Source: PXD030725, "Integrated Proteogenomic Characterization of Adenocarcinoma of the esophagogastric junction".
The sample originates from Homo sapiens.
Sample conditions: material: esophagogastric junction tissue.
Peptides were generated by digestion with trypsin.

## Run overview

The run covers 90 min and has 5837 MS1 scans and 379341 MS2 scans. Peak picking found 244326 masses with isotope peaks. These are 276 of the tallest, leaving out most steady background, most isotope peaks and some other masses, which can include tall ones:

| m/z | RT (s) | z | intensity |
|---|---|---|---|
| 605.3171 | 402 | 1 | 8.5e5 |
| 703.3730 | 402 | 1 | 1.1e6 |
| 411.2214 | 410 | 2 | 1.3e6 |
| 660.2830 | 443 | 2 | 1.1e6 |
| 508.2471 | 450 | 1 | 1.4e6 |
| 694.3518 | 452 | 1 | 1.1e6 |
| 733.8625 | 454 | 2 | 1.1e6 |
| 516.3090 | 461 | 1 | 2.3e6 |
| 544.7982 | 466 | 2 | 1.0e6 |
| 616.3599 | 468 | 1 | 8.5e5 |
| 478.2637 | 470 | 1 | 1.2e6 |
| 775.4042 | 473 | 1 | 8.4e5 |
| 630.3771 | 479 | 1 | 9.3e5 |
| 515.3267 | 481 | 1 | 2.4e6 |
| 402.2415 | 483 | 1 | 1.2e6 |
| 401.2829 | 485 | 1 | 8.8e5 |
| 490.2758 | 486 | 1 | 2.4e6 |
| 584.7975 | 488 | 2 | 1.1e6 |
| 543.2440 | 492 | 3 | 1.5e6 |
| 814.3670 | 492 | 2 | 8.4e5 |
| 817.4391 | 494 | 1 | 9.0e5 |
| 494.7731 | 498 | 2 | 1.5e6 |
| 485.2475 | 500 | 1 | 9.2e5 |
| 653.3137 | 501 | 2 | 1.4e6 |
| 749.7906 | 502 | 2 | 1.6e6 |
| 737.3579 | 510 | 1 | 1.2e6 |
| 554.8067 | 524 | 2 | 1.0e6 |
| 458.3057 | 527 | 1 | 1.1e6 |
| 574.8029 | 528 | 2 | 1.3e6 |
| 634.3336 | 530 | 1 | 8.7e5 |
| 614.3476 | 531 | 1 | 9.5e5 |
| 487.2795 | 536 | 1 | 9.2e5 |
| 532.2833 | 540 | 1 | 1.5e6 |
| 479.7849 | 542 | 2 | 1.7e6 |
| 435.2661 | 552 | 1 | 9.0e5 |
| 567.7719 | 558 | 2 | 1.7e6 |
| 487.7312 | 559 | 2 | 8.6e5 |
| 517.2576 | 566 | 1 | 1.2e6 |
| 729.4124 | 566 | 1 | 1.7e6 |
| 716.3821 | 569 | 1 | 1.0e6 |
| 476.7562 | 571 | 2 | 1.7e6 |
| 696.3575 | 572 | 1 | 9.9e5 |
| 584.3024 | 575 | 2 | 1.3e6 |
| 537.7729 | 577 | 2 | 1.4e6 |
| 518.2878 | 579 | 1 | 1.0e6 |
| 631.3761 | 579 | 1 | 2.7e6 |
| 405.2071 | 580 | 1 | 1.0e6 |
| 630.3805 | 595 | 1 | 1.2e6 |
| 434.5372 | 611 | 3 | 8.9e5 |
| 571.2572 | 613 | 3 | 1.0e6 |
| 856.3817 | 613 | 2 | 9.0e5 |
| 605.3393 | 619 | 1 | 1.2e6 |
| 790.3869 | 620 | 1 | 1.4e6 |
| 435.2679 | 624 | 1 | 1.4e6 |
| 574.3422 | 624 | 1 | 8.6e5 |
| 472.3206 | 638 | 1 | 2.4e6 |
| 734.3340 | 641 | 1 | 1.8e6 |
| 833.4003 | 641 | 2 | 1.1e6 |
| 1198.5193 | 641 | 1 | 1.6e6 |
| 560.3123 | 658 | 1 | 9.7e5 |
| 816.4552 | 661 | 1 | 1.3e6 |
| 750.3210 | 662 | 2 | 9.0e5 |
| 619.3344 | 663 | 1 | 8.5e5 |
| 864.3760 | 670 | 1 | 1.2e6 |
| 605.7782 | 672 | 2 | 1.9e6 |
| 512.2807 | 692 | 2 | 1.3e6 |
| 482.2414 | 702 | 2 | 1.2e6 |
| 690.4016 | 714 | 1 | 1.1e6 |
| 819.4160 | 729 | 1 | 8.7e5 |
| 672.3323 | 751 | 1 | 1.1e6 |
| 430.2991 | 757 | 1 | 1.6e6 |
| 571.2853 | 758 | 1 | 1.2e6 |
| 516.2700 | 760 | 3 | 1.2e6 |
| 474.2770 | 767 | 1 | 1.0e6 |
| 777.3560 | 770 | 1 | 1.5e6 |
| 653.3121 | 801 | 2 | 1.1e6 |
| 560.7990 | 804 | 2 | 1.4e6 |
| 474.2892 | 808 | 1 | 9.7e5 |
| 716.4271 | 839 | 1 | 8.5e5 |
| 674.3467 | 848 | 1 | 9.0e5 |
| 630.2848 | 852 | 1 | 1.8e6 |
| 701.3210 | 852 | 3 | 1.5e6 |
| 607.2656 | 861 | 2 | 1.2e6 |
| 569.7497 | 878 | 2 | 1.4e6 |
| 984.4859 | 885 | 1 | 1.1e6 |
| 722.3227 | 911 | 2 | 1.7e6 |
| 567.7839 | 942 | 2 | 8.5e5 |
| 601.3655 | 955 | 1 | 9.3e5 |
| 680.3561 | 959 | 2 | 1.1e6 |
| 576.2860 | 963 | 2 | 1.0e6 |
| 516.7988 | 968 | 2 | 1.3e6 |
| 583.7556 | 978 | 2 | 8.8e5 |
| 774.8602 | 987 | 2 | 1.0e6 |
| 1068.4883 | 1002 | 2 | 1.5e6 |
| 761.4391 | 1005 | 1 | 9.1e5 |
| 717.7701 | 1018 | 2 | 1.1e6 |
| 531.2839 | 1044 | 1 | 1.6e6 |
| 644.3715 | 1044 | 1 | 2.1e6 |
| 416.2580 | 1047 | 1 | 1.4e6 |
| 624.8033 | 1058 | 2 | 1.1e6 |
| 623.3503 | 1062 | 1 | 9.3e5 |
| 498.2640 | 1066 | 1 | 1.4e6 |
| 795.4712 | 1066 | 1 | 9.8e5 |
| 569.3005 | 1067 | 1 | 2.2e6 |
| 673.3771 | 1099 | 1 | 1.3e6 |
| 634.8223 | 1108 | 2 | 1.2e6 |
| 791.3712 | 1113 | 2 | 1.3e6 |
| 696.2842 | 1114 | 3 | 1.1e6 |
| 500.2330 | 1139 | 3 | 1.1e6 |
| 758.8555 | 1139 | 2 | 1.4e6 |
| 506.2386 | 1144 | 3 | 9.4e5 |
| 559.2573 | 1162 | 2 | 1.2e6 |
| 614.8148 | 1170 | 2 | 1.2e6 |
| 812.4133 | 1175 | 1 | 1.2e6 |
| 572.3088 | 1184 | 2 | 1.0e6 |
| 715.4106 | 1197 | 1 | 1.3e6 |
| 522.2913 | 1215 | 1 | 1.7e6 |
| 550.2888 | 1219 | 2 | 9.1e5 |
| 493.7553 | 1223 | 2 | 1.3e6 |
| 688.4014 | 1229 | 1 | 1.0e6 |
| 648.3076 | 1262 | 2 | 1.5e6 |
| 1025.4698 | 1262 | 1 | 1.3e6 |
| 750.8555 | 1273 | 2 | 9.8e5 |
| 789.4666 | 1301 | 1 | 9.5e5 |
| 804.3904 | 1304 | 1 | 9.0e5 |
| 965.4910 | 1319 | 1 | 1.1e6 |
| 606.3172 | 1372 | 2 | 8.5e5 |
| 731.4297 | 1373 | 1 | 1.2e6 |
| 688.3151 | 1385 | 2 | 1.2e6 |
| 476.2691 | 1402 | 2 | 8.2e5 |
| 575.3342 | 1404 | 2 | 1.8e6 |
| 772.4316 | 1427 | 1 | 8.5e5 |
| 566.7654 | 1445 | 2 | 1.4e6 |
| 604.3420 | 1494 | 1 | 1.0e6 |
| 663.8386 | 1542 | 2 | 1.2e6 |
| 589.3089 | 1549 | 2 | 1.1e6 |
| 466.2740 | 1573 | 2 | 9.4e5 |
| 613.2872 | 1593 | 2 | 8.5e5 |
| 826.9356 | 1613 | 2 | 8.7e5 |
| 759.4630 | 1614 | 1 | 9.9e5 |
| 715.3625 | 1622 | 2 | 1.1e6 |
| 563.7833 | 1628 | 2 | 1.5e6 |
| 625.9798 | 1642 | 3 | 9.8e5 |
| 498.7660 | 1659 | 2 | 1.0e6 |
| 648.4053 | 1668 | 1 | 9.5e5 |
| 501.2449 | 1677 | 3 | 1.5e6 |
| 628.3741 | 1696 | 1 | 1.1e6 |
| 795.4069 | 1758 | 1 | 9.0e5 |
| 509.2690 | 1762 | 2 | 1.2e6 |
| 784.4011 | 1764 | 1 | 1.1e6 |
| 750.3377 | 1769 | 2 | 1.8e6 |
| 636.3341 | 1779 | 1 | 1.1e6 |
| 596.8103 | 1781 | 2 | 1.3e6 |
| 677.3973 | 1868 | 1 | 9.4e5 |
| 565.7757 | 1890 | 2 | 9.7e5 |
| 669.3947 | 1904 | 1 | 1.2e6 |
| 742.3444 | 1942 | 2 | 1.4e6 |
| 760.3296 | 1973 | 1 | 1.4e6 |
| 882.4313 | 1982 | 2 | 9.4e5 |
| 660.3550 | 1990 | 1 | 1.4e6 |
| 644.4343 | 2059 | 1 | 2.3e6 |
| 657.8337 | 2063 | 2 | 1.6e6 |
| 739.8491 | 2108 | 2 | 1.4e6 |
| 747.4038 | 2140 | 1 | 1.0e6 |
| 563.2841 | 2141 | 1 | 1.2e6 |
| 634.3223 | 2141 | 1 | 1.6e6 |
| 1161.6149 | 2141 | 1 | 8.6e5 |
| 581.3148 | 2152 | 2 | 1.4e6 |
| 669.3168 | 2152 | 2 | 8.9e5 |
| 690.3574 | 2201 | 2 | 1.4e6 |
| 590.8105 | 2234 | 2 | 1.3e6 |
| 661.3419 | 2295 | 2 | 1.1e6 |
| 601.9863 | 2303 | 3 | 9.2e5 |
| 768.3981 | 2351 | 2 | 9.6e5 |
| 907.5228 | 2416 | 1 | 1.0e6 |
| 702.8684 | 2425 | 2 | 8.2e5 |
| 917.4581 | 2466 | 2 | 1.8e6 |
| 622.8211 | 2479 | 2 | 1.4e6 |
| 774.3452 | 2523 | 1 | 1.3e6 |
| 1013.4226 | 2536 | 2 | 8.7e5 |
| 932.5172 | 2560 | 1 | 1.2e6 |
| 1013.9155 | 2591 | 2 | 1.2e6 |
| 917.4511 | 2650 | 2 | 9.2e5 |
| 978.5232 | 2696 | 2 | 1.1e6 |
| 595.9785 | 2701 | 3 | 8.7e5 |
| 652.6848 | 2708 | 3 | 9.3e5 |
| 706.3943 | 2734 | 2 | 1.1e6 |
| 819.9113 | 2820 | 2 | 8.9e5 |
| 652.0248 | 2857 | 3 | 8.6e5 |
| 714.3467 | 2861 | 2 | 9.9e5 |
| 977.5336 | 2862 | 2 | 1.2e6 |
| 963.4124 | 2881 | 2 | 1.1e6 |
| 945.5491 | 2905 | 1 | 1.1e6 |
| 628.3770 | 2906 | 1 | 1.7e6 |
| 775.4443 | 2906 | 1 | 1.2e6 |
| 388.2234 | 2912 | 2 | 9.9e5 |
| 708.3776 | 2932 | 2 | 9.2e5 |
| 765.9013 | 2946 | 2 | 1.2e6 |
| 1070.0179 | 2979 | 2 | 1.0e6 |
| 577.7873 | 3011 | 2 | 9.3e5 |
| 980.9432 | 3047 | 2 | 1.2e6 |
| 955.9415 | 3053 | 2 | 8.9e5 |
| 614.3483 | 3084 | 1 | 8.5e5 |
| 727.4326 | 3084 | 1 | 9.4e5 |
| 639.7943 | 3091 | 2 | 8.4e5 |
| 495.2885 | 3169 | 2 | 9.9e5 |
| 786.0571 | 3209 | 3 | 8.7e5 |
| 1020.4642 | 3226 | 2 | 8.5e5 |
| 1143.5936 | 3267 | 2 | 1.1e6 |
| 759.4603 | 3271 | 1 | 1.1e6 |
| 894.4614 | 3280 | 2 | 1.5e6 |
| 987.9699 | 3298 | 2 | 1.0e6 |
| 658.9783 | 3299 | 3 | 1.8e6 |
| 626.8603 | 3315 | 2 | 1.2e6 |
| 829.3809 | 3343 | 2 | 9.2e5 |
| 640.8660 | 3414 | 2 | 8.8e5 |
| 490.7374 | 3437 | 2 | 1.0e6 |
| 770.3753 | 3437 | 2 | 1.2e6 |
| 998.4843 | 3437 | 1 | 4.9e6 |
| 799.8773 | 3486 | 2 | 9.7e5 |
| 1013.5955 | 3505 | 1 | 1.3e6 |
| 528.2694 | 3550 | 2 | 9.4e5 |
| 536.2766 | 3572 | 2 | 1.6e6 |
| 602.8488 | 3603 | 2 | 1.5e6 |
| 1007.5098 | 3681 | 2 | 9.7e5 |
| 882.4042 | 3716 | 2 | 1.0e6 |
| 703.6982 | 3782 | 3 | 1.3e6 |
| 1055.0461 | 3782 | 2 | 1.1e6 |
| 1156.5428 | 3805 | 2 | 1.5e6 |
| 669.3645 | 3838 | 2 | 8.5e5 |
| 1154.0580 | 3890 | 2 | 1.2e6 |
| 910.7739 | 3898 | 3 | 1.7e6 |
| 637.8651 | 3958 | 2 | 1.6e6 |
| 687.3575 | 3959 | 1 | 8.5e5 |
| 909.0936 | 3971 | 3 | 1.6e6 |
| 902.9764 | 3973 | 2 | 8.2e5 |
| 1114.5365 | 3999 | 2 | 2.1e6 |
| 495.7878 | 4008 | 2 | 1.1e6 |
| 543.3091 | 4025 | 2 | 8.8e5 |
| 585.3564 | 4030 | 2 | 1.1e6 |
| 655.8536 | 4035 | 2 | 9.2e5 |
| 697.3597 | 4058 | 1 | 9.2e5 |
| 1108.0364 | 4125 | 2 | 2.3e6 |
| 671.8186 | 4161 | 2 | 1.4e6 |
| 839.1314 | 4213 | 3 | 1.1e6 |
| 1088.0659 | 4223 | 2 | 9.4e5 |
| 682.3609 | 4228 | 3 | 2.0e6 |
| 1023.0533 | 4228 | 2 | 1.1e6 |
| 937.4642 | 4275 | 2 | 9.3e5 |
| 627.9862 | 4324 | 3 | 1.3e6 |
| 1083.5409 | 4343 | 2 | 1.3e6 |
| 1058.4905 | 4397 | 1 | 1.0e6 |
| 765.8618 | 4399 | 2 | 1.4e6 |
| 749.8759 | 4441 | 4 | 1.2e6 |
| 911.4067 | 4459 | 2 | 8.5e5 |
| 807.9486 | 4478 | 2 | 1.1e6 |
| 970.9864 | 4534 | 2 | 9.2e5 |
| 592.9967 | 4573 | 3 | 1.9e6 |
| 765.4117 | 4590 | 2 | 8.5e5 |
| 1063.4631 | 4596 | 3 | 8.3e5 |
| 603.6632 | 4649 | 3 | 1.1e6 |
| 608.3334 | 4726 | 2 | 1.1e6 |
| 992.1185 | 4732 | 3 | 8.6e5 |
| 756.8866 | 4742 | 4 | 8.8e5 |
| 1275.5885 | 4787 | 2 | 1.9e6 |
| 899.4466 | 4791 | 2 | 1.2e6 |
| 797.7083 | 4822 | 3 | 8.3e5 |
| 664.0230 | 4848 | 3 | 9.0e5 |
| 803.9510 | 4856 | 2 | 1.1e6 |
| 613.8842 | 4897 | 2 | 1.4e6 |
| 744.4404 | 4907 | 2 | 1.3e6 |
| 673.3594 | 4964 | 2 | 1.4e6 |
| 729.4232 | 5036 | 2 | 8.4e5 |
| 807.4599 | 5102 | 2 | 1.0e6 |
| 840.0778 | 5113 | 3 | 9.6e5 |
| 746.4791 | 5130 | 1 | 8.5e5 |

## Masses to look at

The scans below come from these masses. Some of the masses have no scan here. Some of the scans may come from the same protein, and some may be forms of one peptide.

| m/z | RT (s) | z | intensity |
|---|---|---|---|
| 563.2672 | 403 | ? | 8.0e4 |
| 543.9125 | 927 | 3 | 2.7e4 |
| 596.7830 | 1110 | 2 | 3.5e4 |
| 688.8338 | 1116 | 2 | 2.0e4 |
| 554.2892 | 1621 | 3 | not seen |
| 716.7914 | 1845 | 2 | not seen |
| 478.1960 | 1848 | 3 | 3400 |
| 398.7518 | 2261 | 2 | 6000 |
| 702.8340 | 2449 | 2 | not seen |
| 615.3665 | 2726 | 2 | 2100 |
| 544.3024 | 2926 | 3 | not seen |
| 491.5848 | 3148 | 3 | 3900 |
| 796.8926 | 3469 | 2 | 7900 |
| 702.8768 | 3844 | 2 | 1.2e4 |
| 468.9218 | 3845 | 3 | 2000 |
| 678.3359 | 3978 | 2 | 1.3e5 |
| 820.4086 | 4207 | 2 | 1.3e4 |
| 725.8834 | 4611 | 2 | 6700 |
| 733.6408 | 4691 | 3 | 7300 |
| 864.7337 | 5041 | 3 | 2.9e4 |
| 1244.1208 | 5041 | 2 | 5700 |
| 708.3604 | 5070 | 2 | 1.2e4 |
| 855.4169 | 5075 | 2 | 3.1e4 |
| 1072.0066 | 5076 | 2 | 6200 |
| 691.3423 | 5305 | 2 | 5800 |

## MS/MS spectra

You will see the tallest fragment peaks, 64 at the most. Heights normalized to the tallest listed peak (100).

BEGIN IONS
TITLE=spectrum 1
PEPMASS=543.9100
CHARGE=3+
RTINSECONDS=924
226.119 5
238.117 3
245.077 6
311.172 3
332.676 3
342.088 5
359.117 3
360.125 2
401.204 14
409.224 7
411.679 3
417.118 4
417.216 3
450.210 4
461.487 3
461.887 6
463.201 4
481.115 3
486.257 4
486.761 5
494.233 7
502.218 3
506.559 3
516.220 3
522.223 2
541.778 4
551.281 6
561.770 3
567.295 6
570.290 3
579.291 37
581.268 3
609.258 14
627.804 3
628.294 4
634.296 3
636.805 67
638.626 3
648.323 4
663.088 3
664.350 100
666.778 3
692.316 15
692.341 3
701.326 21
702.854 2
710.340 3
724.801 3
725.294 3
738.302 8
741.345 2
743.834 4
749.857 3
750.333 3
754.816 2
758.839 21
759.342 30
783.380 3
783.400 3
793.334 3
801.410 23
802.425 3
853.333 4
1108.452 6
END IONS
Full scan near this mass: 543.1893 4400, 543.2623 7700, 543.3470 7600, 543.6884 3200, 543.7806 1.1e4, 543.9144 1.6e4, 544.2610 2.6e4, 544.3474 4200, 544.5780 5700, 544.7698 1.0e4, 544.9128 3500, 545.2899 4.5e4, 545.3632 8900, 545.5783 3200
Suggested sequence: [Acetyl]-ADEDGEGIHPSAPHR (firm)
Fragment assignments: 409.22 [y3] | 567.30 [y5] | 664.35 [y6] | 332.68 [y6(2+)] | 801.41 [y7] | 401.20 [y7(2+)] | 486.26 [y9(2+)] | 579.29 [y11(2+)] | 636.81 [y12(2+)] | 701.33 [y13(2+)] | 758.84 [y14(2+)] | 783.40 [y7-H2O] | 541.78 [y10-H2O(2+)] | 570.29 [y11-H2O(2+)] | 627.80 [y12-H2O(2+)] | 628.29 [y12-NH3(2+)] | 692.32 [y13-H2O(2+)] | 750.33 [y14-NH3(2+)] | 245.08 [int. DE] | 359.12 [int. DGEG] | 759.34 [y14(2+)+i]

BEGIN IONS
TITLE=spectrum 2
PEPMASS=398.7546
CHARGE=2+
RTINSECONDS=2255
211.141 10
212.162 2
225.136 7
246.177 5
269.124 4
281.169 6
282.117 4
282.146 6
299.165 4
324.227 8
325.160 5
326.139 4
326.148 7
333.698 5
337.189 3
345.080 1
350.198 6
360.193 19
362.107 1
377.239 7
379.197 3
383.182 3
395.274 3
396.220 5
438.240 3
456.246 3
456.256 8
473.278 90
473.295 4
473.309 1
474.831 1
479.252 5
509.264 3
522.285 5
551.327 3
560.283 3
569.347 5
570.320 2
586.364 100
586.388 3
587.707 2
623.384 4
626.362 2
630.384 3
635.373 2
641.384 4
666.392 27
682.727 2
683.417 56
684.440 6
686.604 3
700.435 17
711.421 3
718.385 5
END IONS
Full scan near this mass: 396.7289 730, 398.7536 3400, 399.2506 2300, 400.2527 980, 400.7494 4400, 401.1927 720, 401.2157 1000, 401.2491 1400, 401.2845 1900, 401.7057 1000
Suggested sequence: LPLLGQR (good)
Fragment assignments: 360.19 [y3] | 473.28 [y4] | 586.36 [y5] | 683.42 [y6] | 211.14 [b2] | 324.23 [b3] | 456.26 [y4-NH3] | 569.35 [y5-NH3] | 666.39 [y6-NH3] | 333.70 [y6-NH3(2+)]

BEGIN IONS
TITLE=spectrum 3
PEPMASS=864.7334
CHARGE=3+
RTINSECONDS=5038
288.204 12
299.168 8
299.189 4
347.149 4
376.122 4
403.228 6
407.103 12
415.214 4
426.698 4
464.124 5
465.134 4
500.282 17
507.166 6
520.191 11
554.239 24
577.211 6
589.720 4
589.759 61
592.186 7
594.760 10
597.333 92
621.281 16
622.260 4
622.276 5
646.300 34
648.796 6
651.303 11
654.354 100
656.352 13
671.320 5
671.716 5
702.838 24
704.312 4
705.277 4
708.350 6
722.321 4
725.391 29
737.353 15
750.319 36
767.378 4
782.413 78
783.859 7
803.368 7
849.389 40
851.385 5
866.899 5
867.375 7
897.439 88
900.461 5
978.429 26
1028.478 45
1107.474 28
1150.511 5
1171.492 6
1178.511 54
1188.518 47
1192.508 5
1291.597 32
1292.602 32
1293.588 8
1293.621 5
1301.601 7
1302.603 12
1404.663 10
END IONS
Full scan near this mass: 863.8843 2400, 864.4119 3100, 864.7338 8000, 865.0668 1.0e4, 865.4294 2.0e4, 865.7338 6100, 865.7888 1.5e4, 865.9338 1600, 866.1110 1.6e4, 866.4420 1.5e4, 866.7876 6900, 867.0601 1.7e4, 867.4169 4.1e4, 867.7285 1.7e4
Suggested sequence: EALSFEDGQPVQLEDGSMAYIHR (tentative)
Fragment assignments: 1178.51 [y10] | 589.76 [y10(2+)] | 1291.60 [y11] | 646.30 [y11(2+)] | 1292.60 [y11+i]

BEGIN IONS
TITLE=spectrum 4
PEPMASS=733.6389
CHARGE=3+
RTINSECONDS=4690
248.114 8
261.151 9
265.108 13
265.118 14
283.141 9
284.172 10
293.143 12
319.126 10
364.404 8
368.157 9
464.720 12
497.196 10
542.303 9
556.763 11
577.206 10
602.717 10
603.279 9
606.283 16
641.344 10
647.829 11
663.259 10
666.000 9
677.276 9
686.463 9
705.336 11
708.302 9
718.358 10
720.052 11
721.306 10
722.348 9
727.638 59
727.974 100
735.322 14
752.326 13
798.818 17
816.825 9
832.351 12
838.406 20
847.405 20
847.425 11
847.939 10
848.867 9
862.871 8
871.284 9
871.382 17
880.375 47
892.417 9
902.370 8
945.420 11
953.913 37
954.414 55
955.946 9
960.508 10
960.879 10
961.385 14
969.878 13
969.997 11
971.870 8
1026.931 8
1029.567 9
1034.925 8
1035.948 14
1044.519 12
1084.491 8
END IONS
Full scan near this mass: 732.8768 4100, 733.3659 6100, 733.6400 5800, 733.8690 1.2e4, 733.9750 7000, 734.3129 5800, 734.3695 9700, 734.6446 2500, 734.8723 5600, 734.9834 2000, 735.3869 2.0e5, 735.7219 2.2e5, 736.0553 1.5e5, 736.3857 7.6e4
Suggested sequence: no reliable match

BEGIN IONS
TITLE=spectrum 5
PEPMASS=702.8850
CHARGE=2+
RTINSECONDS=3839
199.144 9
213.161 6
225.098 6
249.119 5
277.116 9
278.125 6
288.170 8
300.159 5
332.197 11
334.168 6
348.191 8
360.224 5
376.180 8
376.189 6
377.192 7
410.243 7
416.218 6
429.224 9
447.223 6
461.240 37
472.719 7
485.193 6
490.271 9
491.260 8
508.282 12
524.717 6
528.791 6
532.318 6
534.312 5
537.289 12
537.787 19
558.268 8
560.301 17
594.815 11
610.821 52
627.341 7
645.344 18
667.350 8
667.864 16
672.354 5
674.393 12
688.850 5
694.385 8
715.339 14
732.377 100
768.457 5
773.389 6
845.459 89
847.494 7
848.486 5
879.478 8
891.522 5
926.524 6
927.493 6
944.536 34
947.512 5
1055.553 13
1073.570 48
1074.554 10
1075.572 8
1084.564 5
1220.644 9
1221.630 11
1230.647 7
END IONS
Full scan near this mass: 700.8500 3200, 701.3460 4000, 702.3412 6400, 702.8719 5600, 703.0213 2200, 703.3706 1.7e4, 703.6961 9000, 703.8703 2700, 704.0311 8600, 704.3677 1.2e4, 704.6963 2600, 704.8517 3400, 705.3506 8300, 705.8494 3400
Suggested sequence: ALFEVISHSFVR (firm)
Fragment assignments: 508.28 [y4] | 645.34 [y5] | 732.38 [y6] | 845.46 [y7] | 944.54 [y8] | 1073.57 [y9] | 537.29 [y9(2+)] | 1220.64 [y10] | 610.82 [y10(2+)] | 332.20 [b3] | 461.24 [b4] | 560.30 [b5] | 1230.65 [b11] | 490.27 [y4-H2O] | 491.26 [y4-NH3] | 627.34 [y5-H2O] | 715.34 [y6-NH3] | 926.52 [y8-H2O] | 927.49 [y8-NH3] | 1055.55 [y9-H2O] | 879.48 [b8-H2O] | 694.39 [precursor-NH3(2+)] | 213.16 [int. VI] | 225.10 [int. SH] | 277.12 [int. FE]

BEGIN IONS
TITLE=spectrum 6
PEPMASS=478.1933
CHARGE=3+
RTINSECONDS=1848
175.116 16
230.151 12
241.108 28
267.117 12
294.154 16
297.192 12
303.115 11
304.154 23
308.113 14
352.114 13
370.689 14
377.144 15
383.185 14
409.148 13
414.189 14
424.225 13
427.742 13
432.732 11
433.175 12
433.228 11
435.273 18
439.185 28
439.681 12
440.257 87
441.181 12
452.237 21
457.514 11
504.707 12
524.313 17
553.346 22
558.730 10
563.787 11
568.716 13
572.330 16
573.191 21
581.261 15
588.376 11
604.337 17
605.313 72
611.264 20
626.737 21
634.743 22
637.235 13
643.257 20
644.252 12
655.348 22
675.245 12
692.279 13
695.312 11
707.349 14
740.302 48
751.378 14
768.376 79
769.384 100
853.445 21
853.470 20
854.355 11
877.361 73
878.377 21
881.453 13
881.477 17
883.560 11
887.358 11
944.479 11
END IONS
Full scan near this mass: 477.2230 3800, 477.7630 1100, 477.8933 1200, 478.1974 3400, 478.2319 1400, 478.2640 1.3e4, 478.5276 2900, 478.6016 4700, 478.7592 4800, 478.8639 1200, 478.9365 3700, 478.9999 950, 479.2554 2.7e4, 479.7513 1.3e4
Suggested sequence: FNYMHEC[Carbamidomethyl]FER (firm)
Fragment assignments: 175.12 [y1] | 611.26 [y4] | 740.30 [y5] | 877.36 [y6] | 439.19 [y6(2+)] | 504.71 [y7(2+)] | 643.26 [y9(2+)] | 634.74 [y9-NH3(2+)]

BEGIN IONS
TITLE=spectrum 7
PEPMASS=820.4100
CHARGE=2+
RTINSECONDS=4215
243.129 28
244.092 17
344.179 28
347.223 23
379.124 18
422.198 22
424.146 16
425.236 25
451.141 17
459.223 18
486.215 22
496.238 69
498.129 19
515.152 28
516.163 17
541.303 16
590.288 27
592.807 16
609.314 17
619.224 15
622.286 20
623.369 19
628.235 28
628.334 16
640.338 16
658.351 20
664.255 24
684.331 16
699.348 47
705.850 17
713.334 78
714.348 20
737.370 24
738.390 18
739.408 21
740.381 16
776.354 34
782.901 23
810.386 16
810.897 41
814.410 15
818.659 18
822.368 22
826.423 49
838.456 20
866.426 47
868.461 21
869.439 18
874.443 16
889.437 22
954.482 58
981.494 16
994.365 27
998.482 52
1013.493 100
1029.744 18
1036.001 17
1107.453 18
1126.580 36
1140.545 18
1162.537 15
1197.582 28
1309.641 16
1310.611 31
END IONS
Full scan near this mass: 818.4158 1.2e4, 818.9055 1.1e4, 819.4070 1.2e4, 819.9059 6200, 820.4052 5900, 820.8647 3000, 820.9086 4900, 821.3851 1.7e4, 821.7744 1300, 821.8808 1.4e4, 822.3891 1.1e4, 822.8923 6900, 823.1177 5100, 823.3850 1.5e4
Suggested sequence: LETVGWQLNLQMAH (firm)
Fragment assignments: 486.22 [y4] | 713.33 [y6] | 826.42 [y7] | 954.48 [y8] | 1140.55 [y9] | 1197.58 [y10] | 699.35 [y12(2+)] | 243.13 [b2] | 344.18 [b3] | 814.41 [b7] | 425.24 [b4-H2O]

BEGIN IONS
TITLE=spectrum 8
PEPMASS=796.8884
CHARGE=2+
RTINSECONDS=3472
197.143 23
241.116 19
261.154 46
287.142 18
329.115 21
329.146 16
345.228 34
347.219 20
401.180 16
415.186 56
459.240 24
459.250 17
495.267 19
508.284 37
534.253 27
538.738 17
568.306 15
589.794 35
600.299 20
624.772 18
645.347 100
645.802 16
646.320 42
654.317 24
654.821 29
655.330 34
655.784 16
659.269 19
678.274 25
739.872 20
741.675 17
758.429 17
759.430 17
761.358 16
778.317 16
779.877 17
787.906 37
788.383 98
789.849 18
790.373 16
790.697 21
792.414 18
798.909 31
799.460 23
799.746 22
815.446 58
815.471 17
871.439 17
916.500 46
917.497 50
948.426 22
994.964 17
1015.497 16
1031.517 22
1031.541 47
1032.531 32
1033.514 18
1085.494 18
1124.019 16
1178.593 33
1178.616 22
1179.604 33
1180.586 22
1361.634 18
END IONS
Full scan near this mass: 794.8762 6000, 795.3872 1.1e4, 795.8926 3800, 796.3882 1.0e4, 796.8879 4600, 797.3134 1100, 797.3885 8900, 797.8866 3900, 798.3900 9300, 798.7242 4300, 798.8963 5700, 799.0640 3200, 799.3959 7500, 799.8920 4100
Suggested sequence: N[Deamidated]GLEFDTGIHYIGR (good)
Fragment assignments: 345.23 [y3] | 508.28 [y4] | 645.35 [y5] | 758.43 [y6] | 815.45 [y7] | 916.50 [y8] | 1031.52 [y9] | 1178.59 [y10] | 589.79 [y10(2+)] | 654.32 [y11(2+)] | 415.19 [b4] | 778.32 [b7] | 948.43 [b9] | 1085.49 [b10] | 624.77 [b11(2+)] | 1361.63 [b12] | 645.80 [y11-NH3(2+)] | 659.27 [b6-H2O] | 534.25 [b10-H2O(2+)] | 788.38 [precursor-NH3(2+)] | 654.82 [y11(2+)+i] | 917.50 [y8+i] | 1179.60 [y10+i]

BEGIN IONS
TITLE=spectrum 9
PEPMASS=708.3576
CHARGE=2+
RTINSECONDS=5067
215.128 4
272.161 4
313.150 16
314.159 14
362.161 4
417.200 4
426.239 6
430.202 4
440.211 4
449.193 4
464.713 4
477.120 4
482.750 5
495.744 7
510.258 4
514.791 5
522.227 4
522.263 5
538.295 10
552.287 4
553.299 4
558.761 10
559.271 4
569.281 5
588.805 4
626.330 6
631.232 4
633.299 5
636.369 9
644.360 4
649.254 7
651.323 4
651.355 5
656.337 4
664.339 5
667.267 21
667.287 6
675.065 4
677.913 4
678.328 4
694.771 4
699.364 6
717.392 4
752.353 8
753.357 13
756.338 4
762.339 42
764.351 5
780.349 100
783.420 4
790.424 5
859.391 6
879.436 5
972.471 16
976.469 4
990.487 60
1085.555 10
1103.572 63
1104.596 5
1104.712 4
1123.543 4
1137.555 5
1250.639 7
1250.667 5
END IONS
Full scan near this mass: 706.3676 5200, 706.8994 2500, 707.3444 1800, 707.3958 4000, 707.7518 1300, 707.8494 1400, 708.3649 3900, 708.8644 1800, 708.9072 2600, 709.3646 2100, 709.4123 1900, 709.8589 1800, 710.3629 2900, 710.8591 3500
Suggested sequence: EEAAEHIPLLFF (fair)
Fragment assignments: 313.15 [y2] | 426.24 [y3] | 636.37 [y5] | 667.27 [b6] | 780.35 [b7] | 990.49 [b9] | 495.74 [b9(2+)] | 1103.57 [b10] | 552.29 [b10(2+)] | 1250.64 [b11] | 649.25 [b6-H2O] | 762.34 [b7-H2O] | 859.39 [b8-H2O] | 430.20 [b8-H2O(2+)] | 972.47 [b9-H2O] | 1085.56 [b10-H2O] | 752.35 [a7] | 699.36 [precursor-H2O(2+)]

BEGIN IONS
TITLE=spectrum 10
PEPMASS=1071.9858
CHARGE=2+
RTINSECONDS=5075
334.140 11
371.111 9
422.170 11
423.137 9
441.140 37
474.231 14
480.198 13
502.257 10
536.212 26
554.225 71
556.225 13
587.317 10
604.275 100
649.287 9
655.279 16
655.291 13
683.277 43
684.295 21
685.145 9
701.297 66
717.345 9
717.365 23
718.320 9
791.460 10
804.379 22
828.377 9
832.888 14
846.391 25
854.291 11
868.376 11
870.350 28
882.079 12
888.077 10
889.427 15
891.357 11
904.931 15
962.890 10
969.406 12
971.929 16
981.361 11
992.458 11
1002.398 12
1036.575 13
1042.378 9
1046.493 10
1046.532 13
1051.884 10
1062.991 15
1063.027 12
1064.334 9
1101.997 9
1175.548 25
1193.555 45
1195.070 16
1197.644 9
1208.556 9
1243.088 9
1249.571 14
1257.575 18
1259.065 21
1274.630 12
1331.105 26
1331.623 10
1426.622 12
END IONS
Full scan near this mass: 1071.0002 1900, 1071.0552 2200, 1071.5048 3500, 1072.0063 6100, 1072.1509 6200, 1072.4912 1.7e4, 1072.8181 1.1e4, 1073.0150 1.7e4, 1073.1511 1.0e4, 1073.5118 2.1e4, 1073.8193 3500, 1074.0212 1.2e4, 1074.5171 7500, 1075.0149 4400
Suggested sequence: [Glu->pyro-Glu]-EYFGGFGEVESIELPMDNK (fair)
Fragment assignments: 604.28 [y5] | 717.37 [y6] | 846.39 [y7] | 1046.53 [y9] | 1175.55 [y10] | 1274.63 [y11] | 804.38 [y14(2+)] | 832.89 [y15(2+)] | 422.17 [b3] | 536.21 [b5] | 683.28 [b6] | 1426.62 [b13] | 828.38 [y7-H2O] | 1062.99 [precursor-H2O(2+)] | 334.14 [int. FGE]

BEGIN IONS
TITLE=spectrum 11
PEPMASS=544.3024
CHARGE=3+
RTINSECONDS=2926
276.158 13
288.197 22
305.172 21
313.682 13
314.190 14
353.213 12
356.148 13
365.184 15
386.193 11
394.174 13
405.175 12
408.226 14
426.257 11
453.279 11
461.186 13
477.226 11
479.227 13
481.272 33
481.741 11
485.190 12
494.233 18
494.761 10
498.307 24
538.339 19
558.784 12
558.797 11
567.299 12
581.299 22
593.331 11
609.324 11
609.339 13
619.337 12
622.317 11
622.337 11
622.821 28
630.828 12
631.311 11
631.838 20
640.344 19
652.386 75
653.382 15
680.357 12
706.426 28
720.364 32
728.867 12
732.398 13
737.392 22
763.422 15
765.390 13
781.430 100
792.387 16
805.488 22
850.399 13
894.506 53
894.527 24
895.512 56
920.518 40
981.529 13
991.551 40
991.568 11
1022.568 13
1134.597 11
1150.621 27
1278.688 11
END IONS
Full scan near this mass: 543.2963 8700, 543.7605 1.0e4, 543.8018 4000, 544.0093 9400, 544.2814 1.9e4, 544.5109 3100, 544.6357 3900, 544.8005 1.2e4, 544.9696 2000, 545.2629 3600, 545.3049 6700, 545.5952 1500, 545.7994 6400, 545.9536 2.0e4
Suggested sequence: PAALQQQLENIHLR (firm)
Fragment assignments: 288.20 [y2] | 538.34 [y4] | 652.39 [y5] | 781.43 [y6] | 894.51 [y7] | 1022.57 [y8] | 1150.62 [y9] | 1278.69 [y10] | 353.21 [b4] | 481.27 [b5] | 609.34 [b6] | 737.39 [b7] | 408.23 [y3-NH3] | 763.42 [y6-H2O] | 567.30 [y9-NH3(2+)] | 630.83 [y10-H2O(2+)] | 720.36 [b7-NH3] | 453.28 [a5] | 494.23 [int. ENIH] | 895.51 [y7+i]

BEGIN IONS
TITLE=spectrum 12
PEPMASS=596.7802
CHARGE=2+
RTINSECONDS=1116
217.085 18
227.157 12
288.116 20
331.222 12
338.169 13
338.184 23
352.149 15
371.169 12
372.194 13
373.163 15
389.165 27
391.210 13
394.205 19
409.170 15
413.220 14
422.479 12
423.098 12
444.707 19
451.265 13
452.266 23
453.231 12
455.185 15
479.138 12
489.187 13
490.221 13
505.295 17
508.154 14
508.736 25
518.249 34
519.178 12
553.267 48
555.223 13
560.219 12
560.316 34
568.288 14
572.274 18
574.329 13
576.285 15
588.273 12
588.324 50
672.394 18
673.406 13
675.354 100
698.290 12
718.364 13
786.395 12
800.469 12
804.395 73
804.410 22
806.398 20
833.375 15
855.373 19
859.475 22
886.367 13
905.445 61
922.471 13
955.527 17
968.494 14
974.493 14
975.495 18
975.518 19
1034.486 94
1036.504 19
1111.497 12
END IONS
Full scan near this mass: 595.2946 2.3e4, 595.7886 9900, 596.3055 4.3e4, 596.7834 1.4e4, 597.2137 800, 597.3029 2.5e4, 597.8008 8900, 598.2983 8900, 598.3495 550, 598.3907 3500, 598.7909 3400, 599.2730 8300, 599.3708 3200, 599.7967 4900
Suggested sequence: SAETESHIYR (firm)
Fragment assignments: 338.18 [y2] | 451.27 [y3] | 588.32 [y4] | 675.35 [y5] | 804.40 [y6] | 905.45 [y7] | 453.23 [y7(2+)] | 1034.49 [y8] | 553.27 [y9(2+)] | 288.12 [b3] | 389.17 [b4] | 855.37 [b8] | 786.40 [y6-H2O] | 444.71 [y7-NH3(2+)] | 508.74 [y8-H2O(2+)] | 588.27 [precursor-NH3(2+)] | 455.19 [int. TESH]

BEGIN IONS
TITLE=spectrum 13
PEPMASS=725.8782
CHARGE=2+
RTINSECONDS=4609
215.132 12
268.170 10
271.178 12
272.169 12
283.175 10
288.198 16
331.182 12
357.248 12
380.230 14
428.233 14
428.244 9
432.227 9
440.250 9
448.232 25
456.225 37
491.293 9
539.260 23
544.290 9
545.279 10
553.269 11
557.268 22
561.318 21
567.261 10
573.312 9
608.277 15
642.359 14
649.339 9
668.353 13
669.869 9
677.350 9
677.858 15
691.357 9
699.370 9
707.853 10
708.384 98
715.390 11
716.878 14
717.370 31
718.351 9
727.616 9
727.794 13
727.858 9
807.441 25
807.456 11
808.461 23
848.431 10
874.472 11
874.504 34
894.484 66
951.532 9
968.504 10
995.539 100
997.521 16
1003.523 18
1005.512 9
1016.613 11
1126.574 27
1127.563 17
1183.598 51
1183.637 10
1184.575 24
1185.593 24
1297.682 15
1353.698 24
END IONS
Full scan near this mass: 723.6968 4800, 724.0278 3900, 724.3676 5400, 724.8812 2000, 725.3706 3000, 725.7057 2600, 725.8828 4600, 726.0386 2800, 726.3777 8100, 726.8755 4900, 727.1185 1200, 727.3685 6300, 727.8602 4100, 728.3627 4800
Suggested sequence: PGLGMTSVFIC[Carbamidomethyl]LR (firm)
Fragment assignments: 288.20 [y2] | 448.23 [y3] | 561.32 [y4] | 708.38 [y5] | 807.46 [y6] | 894.48 [y7] | 995.54 [y8] | 1126.57 [y9] | 1183.60 [y10] | 1353.70 [y12] | 677.35 [y12(2+)] | 268.17 [b3] | 456.23 [b5] | 557.27 [b6] | 1003.52 [b10] | 271.18 [y2-NH3] | 544.29 [y4-NH3] | 691.36 [y5-NH3] | 668.35 [y12-H2O(2+)] | 539.26 [b6-H2O] | 428.23 [a5] | 716.88 [precursor-H2O(2+)] | 717.37 [precursor-NH3(2+)]

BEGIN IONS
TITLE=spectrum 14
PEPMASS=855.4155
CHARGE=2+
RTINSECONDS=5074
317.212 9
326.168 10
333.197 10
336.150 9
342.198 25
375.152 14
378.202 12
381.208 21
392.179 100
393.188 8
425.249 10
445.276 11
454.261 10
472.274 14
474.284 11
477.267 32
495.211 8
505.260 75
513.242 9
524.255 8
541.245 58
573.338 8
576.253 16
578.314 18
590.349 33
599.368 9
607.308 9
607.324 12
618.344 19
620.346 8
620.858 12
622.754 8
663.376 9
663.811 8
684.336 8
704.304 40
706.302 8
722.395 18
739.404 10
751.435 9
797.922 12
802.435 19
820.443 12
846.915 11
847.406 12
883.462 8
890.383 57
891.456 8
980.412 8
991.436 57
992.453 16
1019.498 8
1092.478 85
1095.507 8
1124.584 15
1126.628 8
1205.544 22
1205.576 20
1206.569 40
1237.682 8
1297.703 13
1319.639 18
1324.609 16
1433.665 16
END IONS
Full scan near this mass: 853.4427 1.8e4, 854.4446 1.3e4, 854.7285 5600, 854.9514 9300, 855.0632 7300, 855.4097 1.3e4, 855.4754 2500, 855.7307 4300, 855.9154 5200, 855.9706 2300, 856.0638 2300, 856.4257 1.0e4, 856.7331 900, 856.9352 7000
Suggested sequence: YLDLLTTWYC[Carbamidomethyl]SFK (firm)
Fragment assignments: 381.21 [y3] | 541.25 [y4] | 704.30 [y5] | 890.38 [y6] | 991.44 [y7] | 1092.48 [y8] | 1205.58 [y9] | 1433.67 [y11] | 392.18 [b3] | 505.26 [b4] | 618.34 [b5] | 820.44 [b7] | 802.44 [b7-H2O] | 477.27 [a4] | 590.35 [a5] | 846.92 [precursor-NH3(2+)]

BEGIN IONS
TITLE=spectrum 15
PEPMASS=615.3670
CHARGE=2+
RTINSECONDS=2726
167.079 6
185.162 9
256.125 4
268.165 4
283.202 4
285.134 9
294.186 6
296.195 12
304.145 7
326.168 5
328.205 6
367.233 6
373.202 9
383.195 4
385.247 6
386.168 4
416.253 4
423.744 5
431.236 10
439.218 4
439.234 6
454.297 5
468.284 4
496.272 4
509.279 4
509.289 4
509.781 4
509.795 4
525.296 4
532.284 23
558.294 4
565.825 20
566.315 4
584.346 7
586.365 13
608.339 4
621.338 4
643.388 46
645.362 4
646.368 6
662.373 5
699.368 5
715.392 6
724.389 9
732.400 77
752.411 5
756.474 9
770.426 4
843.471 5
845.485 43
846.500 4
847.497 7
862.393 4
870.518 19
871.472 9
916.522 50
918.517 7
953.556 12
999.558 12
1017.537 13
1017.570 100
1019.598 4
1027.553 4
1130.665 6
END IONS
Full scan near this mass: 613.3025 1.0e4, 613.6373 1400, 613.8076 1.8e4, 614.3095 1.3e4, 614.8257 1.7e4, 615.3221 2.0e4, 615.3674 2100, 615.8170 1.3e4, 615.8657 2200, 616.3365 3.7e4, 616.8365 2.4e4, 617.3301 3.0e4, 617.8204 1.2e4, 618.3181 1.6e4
Suggested sequence: VITAISITHFK (firm)
Fragment assignments: 294.19 [y2] | 431.24 [y3] | 532.28 [y4] | 645.36 [y5] | 732.40 [y6] | 845.49 [y7] | 916.52 [y8] | 1017.57 [y9] | 509.29 [y9(2+)] | 1130.67 [y10] | 565.83 [y10(2+)] | 385.25 [b4] | 999.56 [y9-H2O] | 296.20 [b3-H2O] | 367.23 [b4-H2O] | 185.16 [a2] | 285.13 [int. HF] | 509.80 [y9(2+)+i]

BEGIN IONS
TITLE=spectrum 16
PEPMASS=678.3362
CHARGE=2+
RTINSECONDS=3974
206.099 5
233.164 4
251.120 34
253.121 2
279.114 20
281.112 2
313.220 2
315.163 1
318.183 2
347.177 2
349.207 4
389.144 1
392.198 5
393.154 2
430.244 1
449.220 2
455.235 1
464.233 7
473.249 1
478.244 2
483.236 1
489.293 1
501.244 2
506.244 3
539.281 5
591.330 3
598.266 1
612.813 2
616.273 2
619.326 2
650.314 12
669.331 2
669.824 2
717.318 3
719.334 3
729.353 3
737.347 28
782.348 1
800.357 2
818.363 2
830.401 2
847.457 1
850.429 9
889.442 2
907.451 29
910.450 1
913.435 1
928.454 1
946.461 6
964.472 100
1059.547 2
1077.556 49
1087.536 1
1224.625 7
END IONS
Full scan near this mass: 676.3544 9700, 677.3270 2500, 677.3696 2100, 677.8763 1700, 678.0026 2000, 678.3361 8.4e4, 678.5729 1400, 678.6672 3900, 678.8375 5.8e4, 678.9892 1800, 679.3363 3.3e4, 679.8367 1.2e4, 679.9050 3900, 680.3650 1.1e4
Suggested sequence: MFIGGLSWDTTK (firm)
Fragment assignments: 349.21 [y3] | 464.23 [y4] | 650.31 [y5] | 737.35 [y6] | 850.43 [y7] | 907.45 [y8] | 964.47 [y9] | 1077.56 [y10] | 539.28 [y10(2+)] | 1224.63 [y11] | 612.81 [y11(2+)] | 279.11 [b2] | 392.20 [b3] | 449.22 [b4] | 506.24 [b5] | 619.33 [b6] | 719.33 [y6-H2O] | 889.44 [y8-H2O] | 946.46 [y9-H2O] | 1059.55 [y10-H2O] | 251.12 [a2] | 478.24 [a5] | 591.33 [a6] | 669.33 [precursor-H2O(2+)] | 669.82 [precursor-NH3(2+)] | 315.16 [int. GGLS] | 318.18 [int. FIG] | 389.14 [int. SWD]

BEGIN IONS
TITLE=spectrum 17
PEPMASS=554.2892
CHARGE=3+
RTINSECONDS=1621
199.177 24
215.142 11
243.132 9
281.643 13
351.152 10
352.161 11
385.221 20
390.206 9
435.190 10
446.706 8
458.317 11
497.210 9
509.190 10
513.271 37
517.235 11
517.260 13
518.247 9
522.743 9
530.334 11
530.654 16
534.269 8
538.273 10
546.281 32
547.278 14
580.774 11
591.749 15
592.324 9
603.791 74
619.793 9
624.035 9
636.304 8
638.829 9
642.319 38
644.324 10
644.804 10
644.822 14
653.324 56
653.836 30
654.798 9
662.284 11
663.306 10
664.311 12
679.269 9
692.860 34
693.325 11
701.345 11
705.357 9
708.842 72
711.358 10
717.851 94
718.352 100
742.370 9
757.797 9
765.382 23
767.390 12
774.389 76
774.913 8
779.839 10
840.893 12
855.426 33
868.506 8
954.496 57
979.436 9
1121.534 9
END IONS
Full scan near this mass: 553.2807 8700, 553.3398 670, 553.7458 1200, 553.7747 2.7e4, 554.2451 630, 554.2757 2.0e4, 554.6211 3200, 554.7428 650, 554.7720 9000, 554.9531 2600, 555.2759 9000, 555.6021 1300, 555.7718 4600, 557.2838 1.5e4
Suggested sequence: ILEVN[Deamidated]HVNVEGATHK (firm)
Fragment assignments: 385.22 [y3] | 513.27 [y5] | 642.32 [y6] | 855.43 [y8] | 954.50 [y9] | 546.28 [y10(2+)] | 603.79 [y11(2+)] | 653.32 [y12(2+)] | 717.85 [y13(2+)] | 774.39 [y14(2+)] | 638.83 [b12(2+)] | 644.32 [y12-H2O(2+)] | 644.82 [y12-NH3(2+)] | 708.84 [y13-H2O(2+)] | 765.38 [y14-H2O(2+)] | 199.18 [a2] | 243.13 [int. LE] | 352.16 [int. VN[Deamidated]H] | 718.35 [y13(2+)+i]

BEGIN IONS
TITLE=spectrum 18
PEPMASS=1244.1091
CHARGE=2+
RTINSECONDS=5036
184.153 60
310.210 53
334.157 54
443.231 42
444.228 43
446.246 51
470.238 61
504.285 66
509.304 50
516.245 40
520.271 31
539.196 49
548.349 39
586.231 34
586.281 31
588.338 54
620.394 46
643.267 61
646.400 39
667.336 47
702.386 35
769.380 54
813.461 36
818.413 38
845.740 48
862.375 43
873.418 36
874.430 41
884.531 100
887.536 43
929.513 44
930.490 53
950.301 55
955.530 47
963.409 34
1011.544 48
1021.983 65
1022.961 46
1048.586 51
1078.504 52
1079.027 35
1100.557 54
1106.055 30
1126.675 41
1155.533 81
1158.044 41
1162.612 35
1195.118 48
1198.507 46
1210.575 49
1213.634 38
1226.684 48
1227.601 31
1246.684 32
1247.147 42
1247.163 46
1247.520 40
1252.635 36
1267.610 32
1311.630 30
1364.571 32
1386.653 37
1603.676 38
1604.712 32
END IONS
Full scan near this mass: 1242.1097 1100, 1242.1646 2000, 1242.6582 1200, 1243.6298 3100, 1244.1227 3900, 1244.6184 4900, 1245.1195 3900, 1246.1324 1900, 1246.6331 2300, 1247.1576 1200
Suggested sequence: IPVC[Carbamidomethyl]IEDEC[Carbamidomethyl]NMELPPAALLFR (fair)
Fragment assignments: 548.35 [y4] | 884.53 [y8] | 1126.68 [y10] | 310.21 [b3] | 470.24 [b4] | 1603.68 [b13]

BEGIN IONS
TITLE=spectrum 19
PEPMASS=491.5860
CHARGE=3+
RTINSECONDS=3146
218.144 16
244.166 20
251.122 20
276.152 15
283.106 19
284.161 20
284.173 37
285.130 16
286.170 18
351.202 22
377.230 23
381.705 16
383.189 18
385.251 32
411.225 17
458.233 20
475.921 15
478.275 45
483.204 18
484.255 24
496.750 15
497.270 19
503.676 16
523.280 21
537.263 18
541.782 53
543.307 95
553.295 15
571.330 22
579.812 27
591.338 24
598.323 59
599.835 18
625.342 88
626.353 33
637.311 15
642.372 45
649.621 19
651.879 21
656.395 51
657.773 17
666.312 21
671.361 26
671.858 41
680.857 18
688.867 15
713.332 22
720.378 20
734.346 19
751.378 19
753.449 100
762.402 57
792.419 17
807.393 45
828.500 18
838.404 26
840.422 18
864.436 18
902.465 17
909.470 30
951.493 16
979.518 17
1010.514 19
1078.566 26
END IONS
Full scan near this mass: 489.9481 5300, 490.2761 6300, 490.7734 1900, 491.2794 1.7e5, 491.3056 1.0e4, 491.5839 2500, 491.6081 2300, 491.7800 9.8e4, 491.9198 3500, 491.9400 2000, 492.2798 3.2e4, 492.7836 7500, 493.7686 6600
Suggested sequence: MFIATFHFPHPK (firm)
Fragment assignments: 244.17 [y2] | 478.28 [y4] | 625.34 [y5] | 762.40 [y6] | 381.71 [y6(2+)] | 909.47 [y7] | 1010.51 [y8] | 671.36 [y11(2+)] | 251.12 [a2] | 671.86 [y11(2+)+i]

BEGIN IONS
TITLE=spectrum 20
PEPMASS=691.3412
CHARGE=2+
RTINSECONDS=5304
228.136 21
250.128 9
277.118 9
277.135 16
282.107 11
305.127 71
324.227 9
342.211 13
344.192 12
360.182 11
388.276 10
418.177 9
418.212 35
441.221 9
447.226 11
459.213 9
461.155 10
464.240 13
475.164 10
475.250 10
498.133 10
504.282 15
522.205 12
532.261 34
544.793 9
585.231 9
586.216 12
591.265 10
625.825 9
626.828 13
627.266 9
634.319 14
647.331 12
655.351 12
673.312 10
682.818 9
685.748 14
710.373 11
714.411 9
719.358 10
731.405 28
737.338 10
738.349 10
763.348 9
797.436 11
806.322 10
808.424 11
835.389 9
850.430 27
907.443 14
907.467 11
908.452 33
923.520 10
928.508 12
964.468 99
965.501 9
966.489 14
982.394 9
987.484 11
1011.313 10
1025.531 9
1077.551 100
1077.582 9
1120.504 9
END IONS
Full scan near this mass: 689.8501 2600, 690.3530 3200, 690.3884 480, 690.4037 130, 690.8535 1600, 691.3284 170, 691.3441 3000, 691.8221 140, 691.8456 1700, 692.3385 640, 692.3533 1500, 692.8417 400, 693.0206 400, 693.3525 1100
Against scan 16, the neutral mass is about 26.01 Da heavier. The peaks in common include scan 16's y4, y6, y7, y8, y9 and y10. Moved by the same mass: scan 16's b2 to 305.13, b3 to 418.21, b5 to 532.26.
Suggested sequence: [Delta:H(2)C(2)]-MFIGGLSWDTTK (good)
Fragment assignments: 464.24 [y4] | 737.34 [y6] | 850.43 [y7] | 907.44 [y8] | 964.47 [y9] | 1077.55 [y10] | 305.13 [b2] | 418.21 [b3] | 532.26 [b5] | 277.14 [a2] | 682.82 [precursor-NH3(2+)]

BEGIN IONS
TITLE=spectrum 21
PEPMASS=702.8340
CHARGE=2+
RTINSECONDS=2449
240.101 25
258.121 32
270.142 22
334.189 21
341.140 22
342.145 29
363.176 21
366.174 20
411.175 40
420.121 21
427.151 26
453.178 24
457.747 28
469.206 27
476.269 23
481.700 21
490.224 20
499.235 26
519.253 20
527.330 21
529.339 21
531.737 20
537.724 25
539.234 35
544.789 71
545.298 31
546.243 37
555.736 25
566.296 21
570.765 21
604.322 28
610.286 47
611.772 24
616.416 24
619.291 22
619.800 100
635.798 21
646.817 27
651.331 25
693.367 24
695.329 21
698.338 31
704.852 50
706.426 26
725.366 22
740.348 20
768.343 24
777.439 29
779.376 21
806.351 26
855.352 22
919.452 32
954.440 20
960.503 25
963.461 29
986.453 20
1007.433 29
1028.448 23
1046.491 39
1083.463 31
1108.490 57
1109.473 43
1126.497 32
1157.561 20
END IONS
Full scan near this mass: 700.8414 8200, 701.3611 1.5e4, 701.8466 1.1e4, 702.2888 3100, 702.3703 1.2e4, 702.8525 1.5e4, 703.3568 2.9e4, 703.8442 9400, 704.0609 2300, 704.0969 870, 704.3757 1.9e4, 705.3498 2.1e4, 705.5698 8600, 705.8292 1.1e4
Suggested sequence: ETQQLC[Carbamidomethyl]HQTLF (tentative)
Fragment assignments: 1046.49 [y8] | 1126.50 [b9] | 1157.56 [y9-NH3] | 341.14 [b3-H2O] | 469.21 [b4-H2O] | 1007.43 [b8-H2O] | 1108.49 [b9-H2O] | 1109.47 [b9-NH3] | 611.77 [b10-NH3(2+)]

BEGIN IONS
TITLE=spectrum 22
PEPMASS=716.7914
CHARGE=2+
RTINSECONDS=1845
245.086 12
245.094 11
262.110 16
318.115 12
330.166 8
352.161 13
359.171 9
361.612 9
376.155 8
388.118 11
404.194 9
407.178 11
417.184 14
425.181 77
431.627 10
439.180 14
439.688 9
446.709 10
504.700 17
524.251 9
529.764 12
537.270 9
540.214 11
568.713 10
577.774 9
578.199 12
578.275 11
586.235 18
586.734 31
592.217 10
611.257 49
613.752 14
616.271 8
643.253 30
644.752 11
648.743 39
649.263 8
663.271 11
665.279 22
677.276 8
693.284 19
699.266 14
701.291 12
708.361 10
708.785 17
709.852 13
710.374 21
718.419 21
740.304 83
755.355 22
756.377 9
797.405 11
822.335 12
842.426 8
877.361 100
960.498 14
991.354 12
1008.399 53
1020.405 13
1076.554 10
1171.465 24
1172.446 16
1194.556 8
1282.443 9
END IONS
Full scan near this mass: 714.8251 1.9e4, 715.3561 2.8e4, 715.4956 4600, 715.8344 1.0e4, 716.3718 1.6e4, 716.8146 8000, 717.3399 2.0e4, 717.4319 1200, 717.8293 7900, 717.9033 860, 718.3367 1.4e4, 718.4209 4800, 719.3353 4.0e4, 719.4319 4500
Same neutral mass as scan 6, in a different charge state and at about the same time. The peaks in common include scan 6's y4, y5, y6, y6(2+), y7(2+) and y9(2+).
Suggested sequence: FNYMHEC[Carbamidomethyl]FER (firm)
Fragment assignments: 611.26 [y4] | 740.30 [y5] | 877.36 [y6] | 439.18 [y6(2+)] | 1008.40 [y7] | 504.70 [y7(2+)] | 1171.47 [y8] | 586.24 [y8(2+)] | 643.25 [y9(2+)] | 425.18 [b3] | 693.28 [b5] | 822.34 [b6] | 245.09 [b2-NH3] | 407.18 [b3-H2O]

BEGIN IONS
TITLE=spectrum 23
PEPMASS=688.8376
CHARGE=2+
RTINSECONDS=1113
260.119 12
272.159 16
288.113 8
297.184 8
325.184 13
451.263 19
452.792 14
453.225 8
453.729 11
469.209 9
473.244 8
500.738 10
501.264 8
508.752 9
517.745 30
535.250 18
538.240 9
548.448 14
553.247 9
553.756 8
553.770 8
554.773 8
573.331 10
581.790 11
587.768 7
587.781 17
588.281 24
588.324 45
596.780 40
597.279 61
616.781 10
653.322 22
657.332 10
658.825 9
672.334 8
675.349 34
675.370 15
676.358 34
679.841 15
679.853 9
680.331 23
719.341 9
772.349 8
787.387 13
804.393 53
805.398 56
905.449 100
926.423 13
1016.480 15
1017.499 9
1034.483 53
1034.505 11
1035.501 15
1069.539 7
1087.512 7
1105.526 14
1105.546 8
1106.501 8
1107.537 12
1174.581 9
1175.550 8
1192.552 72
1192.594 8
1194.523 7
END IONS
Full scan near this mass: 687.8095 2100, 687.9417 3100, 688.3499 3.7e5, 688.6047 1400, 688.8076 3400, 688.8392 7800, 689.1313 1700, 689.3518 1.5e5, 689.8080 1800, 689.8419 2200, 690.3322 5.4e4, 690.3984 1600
Compared with scan 12, this peptide measures about 184.11 Da heavier. Shared peaks include that scan's y3, y4, y5, y6, y7, y7(2+) and y8.
Suggested sequence: ALSAETESHIYR (firm)
Fragment assignments: 451.26 [y3] | 588.32 [y4] | 675.35 [y5] | 804.39 [y6] | 905.45 [y7] | 453.23 [y7(2+)] | 1034.48 [y8] | 517.75 [y8(2+)] | 1105.53 [y9] | 1192.55 [y10] | 596.78 [y10(2+)] | 653.32 [y11(2+)] | 272.16 [b3] | 926.42 [b9] | 1016.48 [y8-H2O] | 1087.51 [y9-H2O] | 587.78 [y10-H2O(2+)] | 325.18 [b4-H2O] | 679.84 [precursor-H2O(2+)] | 680.33 [precursor-NH3(2+)]

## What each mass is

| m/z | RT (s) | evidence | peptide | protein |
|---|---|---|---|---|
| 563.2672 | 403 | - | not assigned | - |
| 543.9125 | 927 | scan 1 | [Acetyl]-ADEDGEGIHPSAPHR | SNX27 |
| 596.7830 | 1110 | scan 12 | SAETESHIYR | CYB561D2 |
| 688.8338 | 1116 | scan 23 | ALSAETESHIYR | CYB561D2 |
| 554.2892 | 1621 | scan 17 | ILEVN[Deamidated]HVNVEGATHK | SNX27 |
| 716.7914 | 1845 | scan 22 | FNYMHEC[Carbamidomethyl]FER | SNX27 |
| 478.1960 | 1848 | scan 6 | FNYMHEC[Carbamidomethyl]FER | SNX27 |
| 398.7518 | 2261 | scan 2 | LPLLGQR | TOR3A |
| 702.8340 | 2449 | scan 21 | ETQQLC[Carbamidomethyl]HQTLF (uncertain) | TOR3A, if the peptide is right |
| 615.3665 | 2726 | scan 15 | VITAISITHFK | SNX27 |
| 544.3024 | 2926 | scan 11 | PAALQQQLENIHLR | COMMD10 |
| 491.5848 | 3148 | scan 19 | MFIATFHFPHPK | TOR3A |
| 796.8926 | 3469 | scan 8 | N[Deamidated]GLEFDTGIHYIGR | RETSAT |
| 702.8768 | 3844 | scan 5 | ALFEVISHSFVR | SNX27 |
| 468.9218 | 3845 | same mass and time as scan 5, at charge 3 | ALFEVISHSFVR | SNX27 |
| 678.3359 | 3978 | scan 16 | MFIGGLSWDTTK | HNRNPD |
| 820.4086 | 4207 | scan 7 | LETVGWQLNLQMAH | COMMD10 |
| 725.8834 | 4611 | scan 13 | PGLGMTSVFIC[Carbamidomethyl]LR | RETSAT |
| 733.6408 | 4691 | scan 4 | not assigned | - |
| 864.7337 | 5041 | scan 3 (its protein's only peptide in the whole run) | EALSFEDGQPVQLEDGSMAYIHR (uncertain) | ZNF76, if the peptide is right (rests on one peptide) |
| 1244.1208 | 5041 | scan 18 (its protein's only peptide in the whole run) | IPVC[Carbamidomethyl]IEDEC[Carbamidomethyl]NMELPPAALLFR (uncertain) | FAM120C, if the peptide is right (rests on one peptide) |
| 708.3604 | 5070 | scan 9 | EEAAEHIPLLFF (uncertain) | RETSAT, if the peptide is right |
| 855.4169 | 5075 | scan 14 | YLDLLTTWYC[Carbamidomethyl]SFK | TOR3A |
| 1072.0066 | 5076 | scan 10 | [Glu->pyro-Glu]-EYFGGFGEVESIELPMDNK (uncertain) | HNRNPD, if the peptide is right |
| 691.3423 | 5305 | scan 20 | [Delta:H(2)C(2)]-MFIGGLSWDTTK | HNRNPD |

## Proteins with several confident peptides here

- Scans 1, 5, 6, 15, 17 and 22: 5 peptides of Sorting nexin-27 (SNX27, Q96L92). These scans cover residues 2-16, 101-115, 319-330, 442-452 and 507-516 of its 541 residues.
- Scans 2, 14 and 19: 3 peptides of Torsin-3A (TOR3A, Q9H497). These scans cover residues 90-109 and 196-207 of its 397 residues. Scan 21 may belong here too.
- Scans 7 and 11: 2 peptides of COMM domain-containing protein 10 (COMMD10, Q9Y6G5). These scans cover residues 89-102 and 134-147 of its 202 residues.
- Scans 8 and 13: 2 peptides of All-trans-retinol 13,14-reductase (RETSAT, Q6NUM9). These scans cover residues 112-125 and 383-395 of its 610 residues. Scan 9 may belong here too.
- Scans 12 and 23: 2 peptides of Transmembrane reductase CYB561D2 (CYB561D2, O14569). These scans cover residues 2-13 of its 222 residues.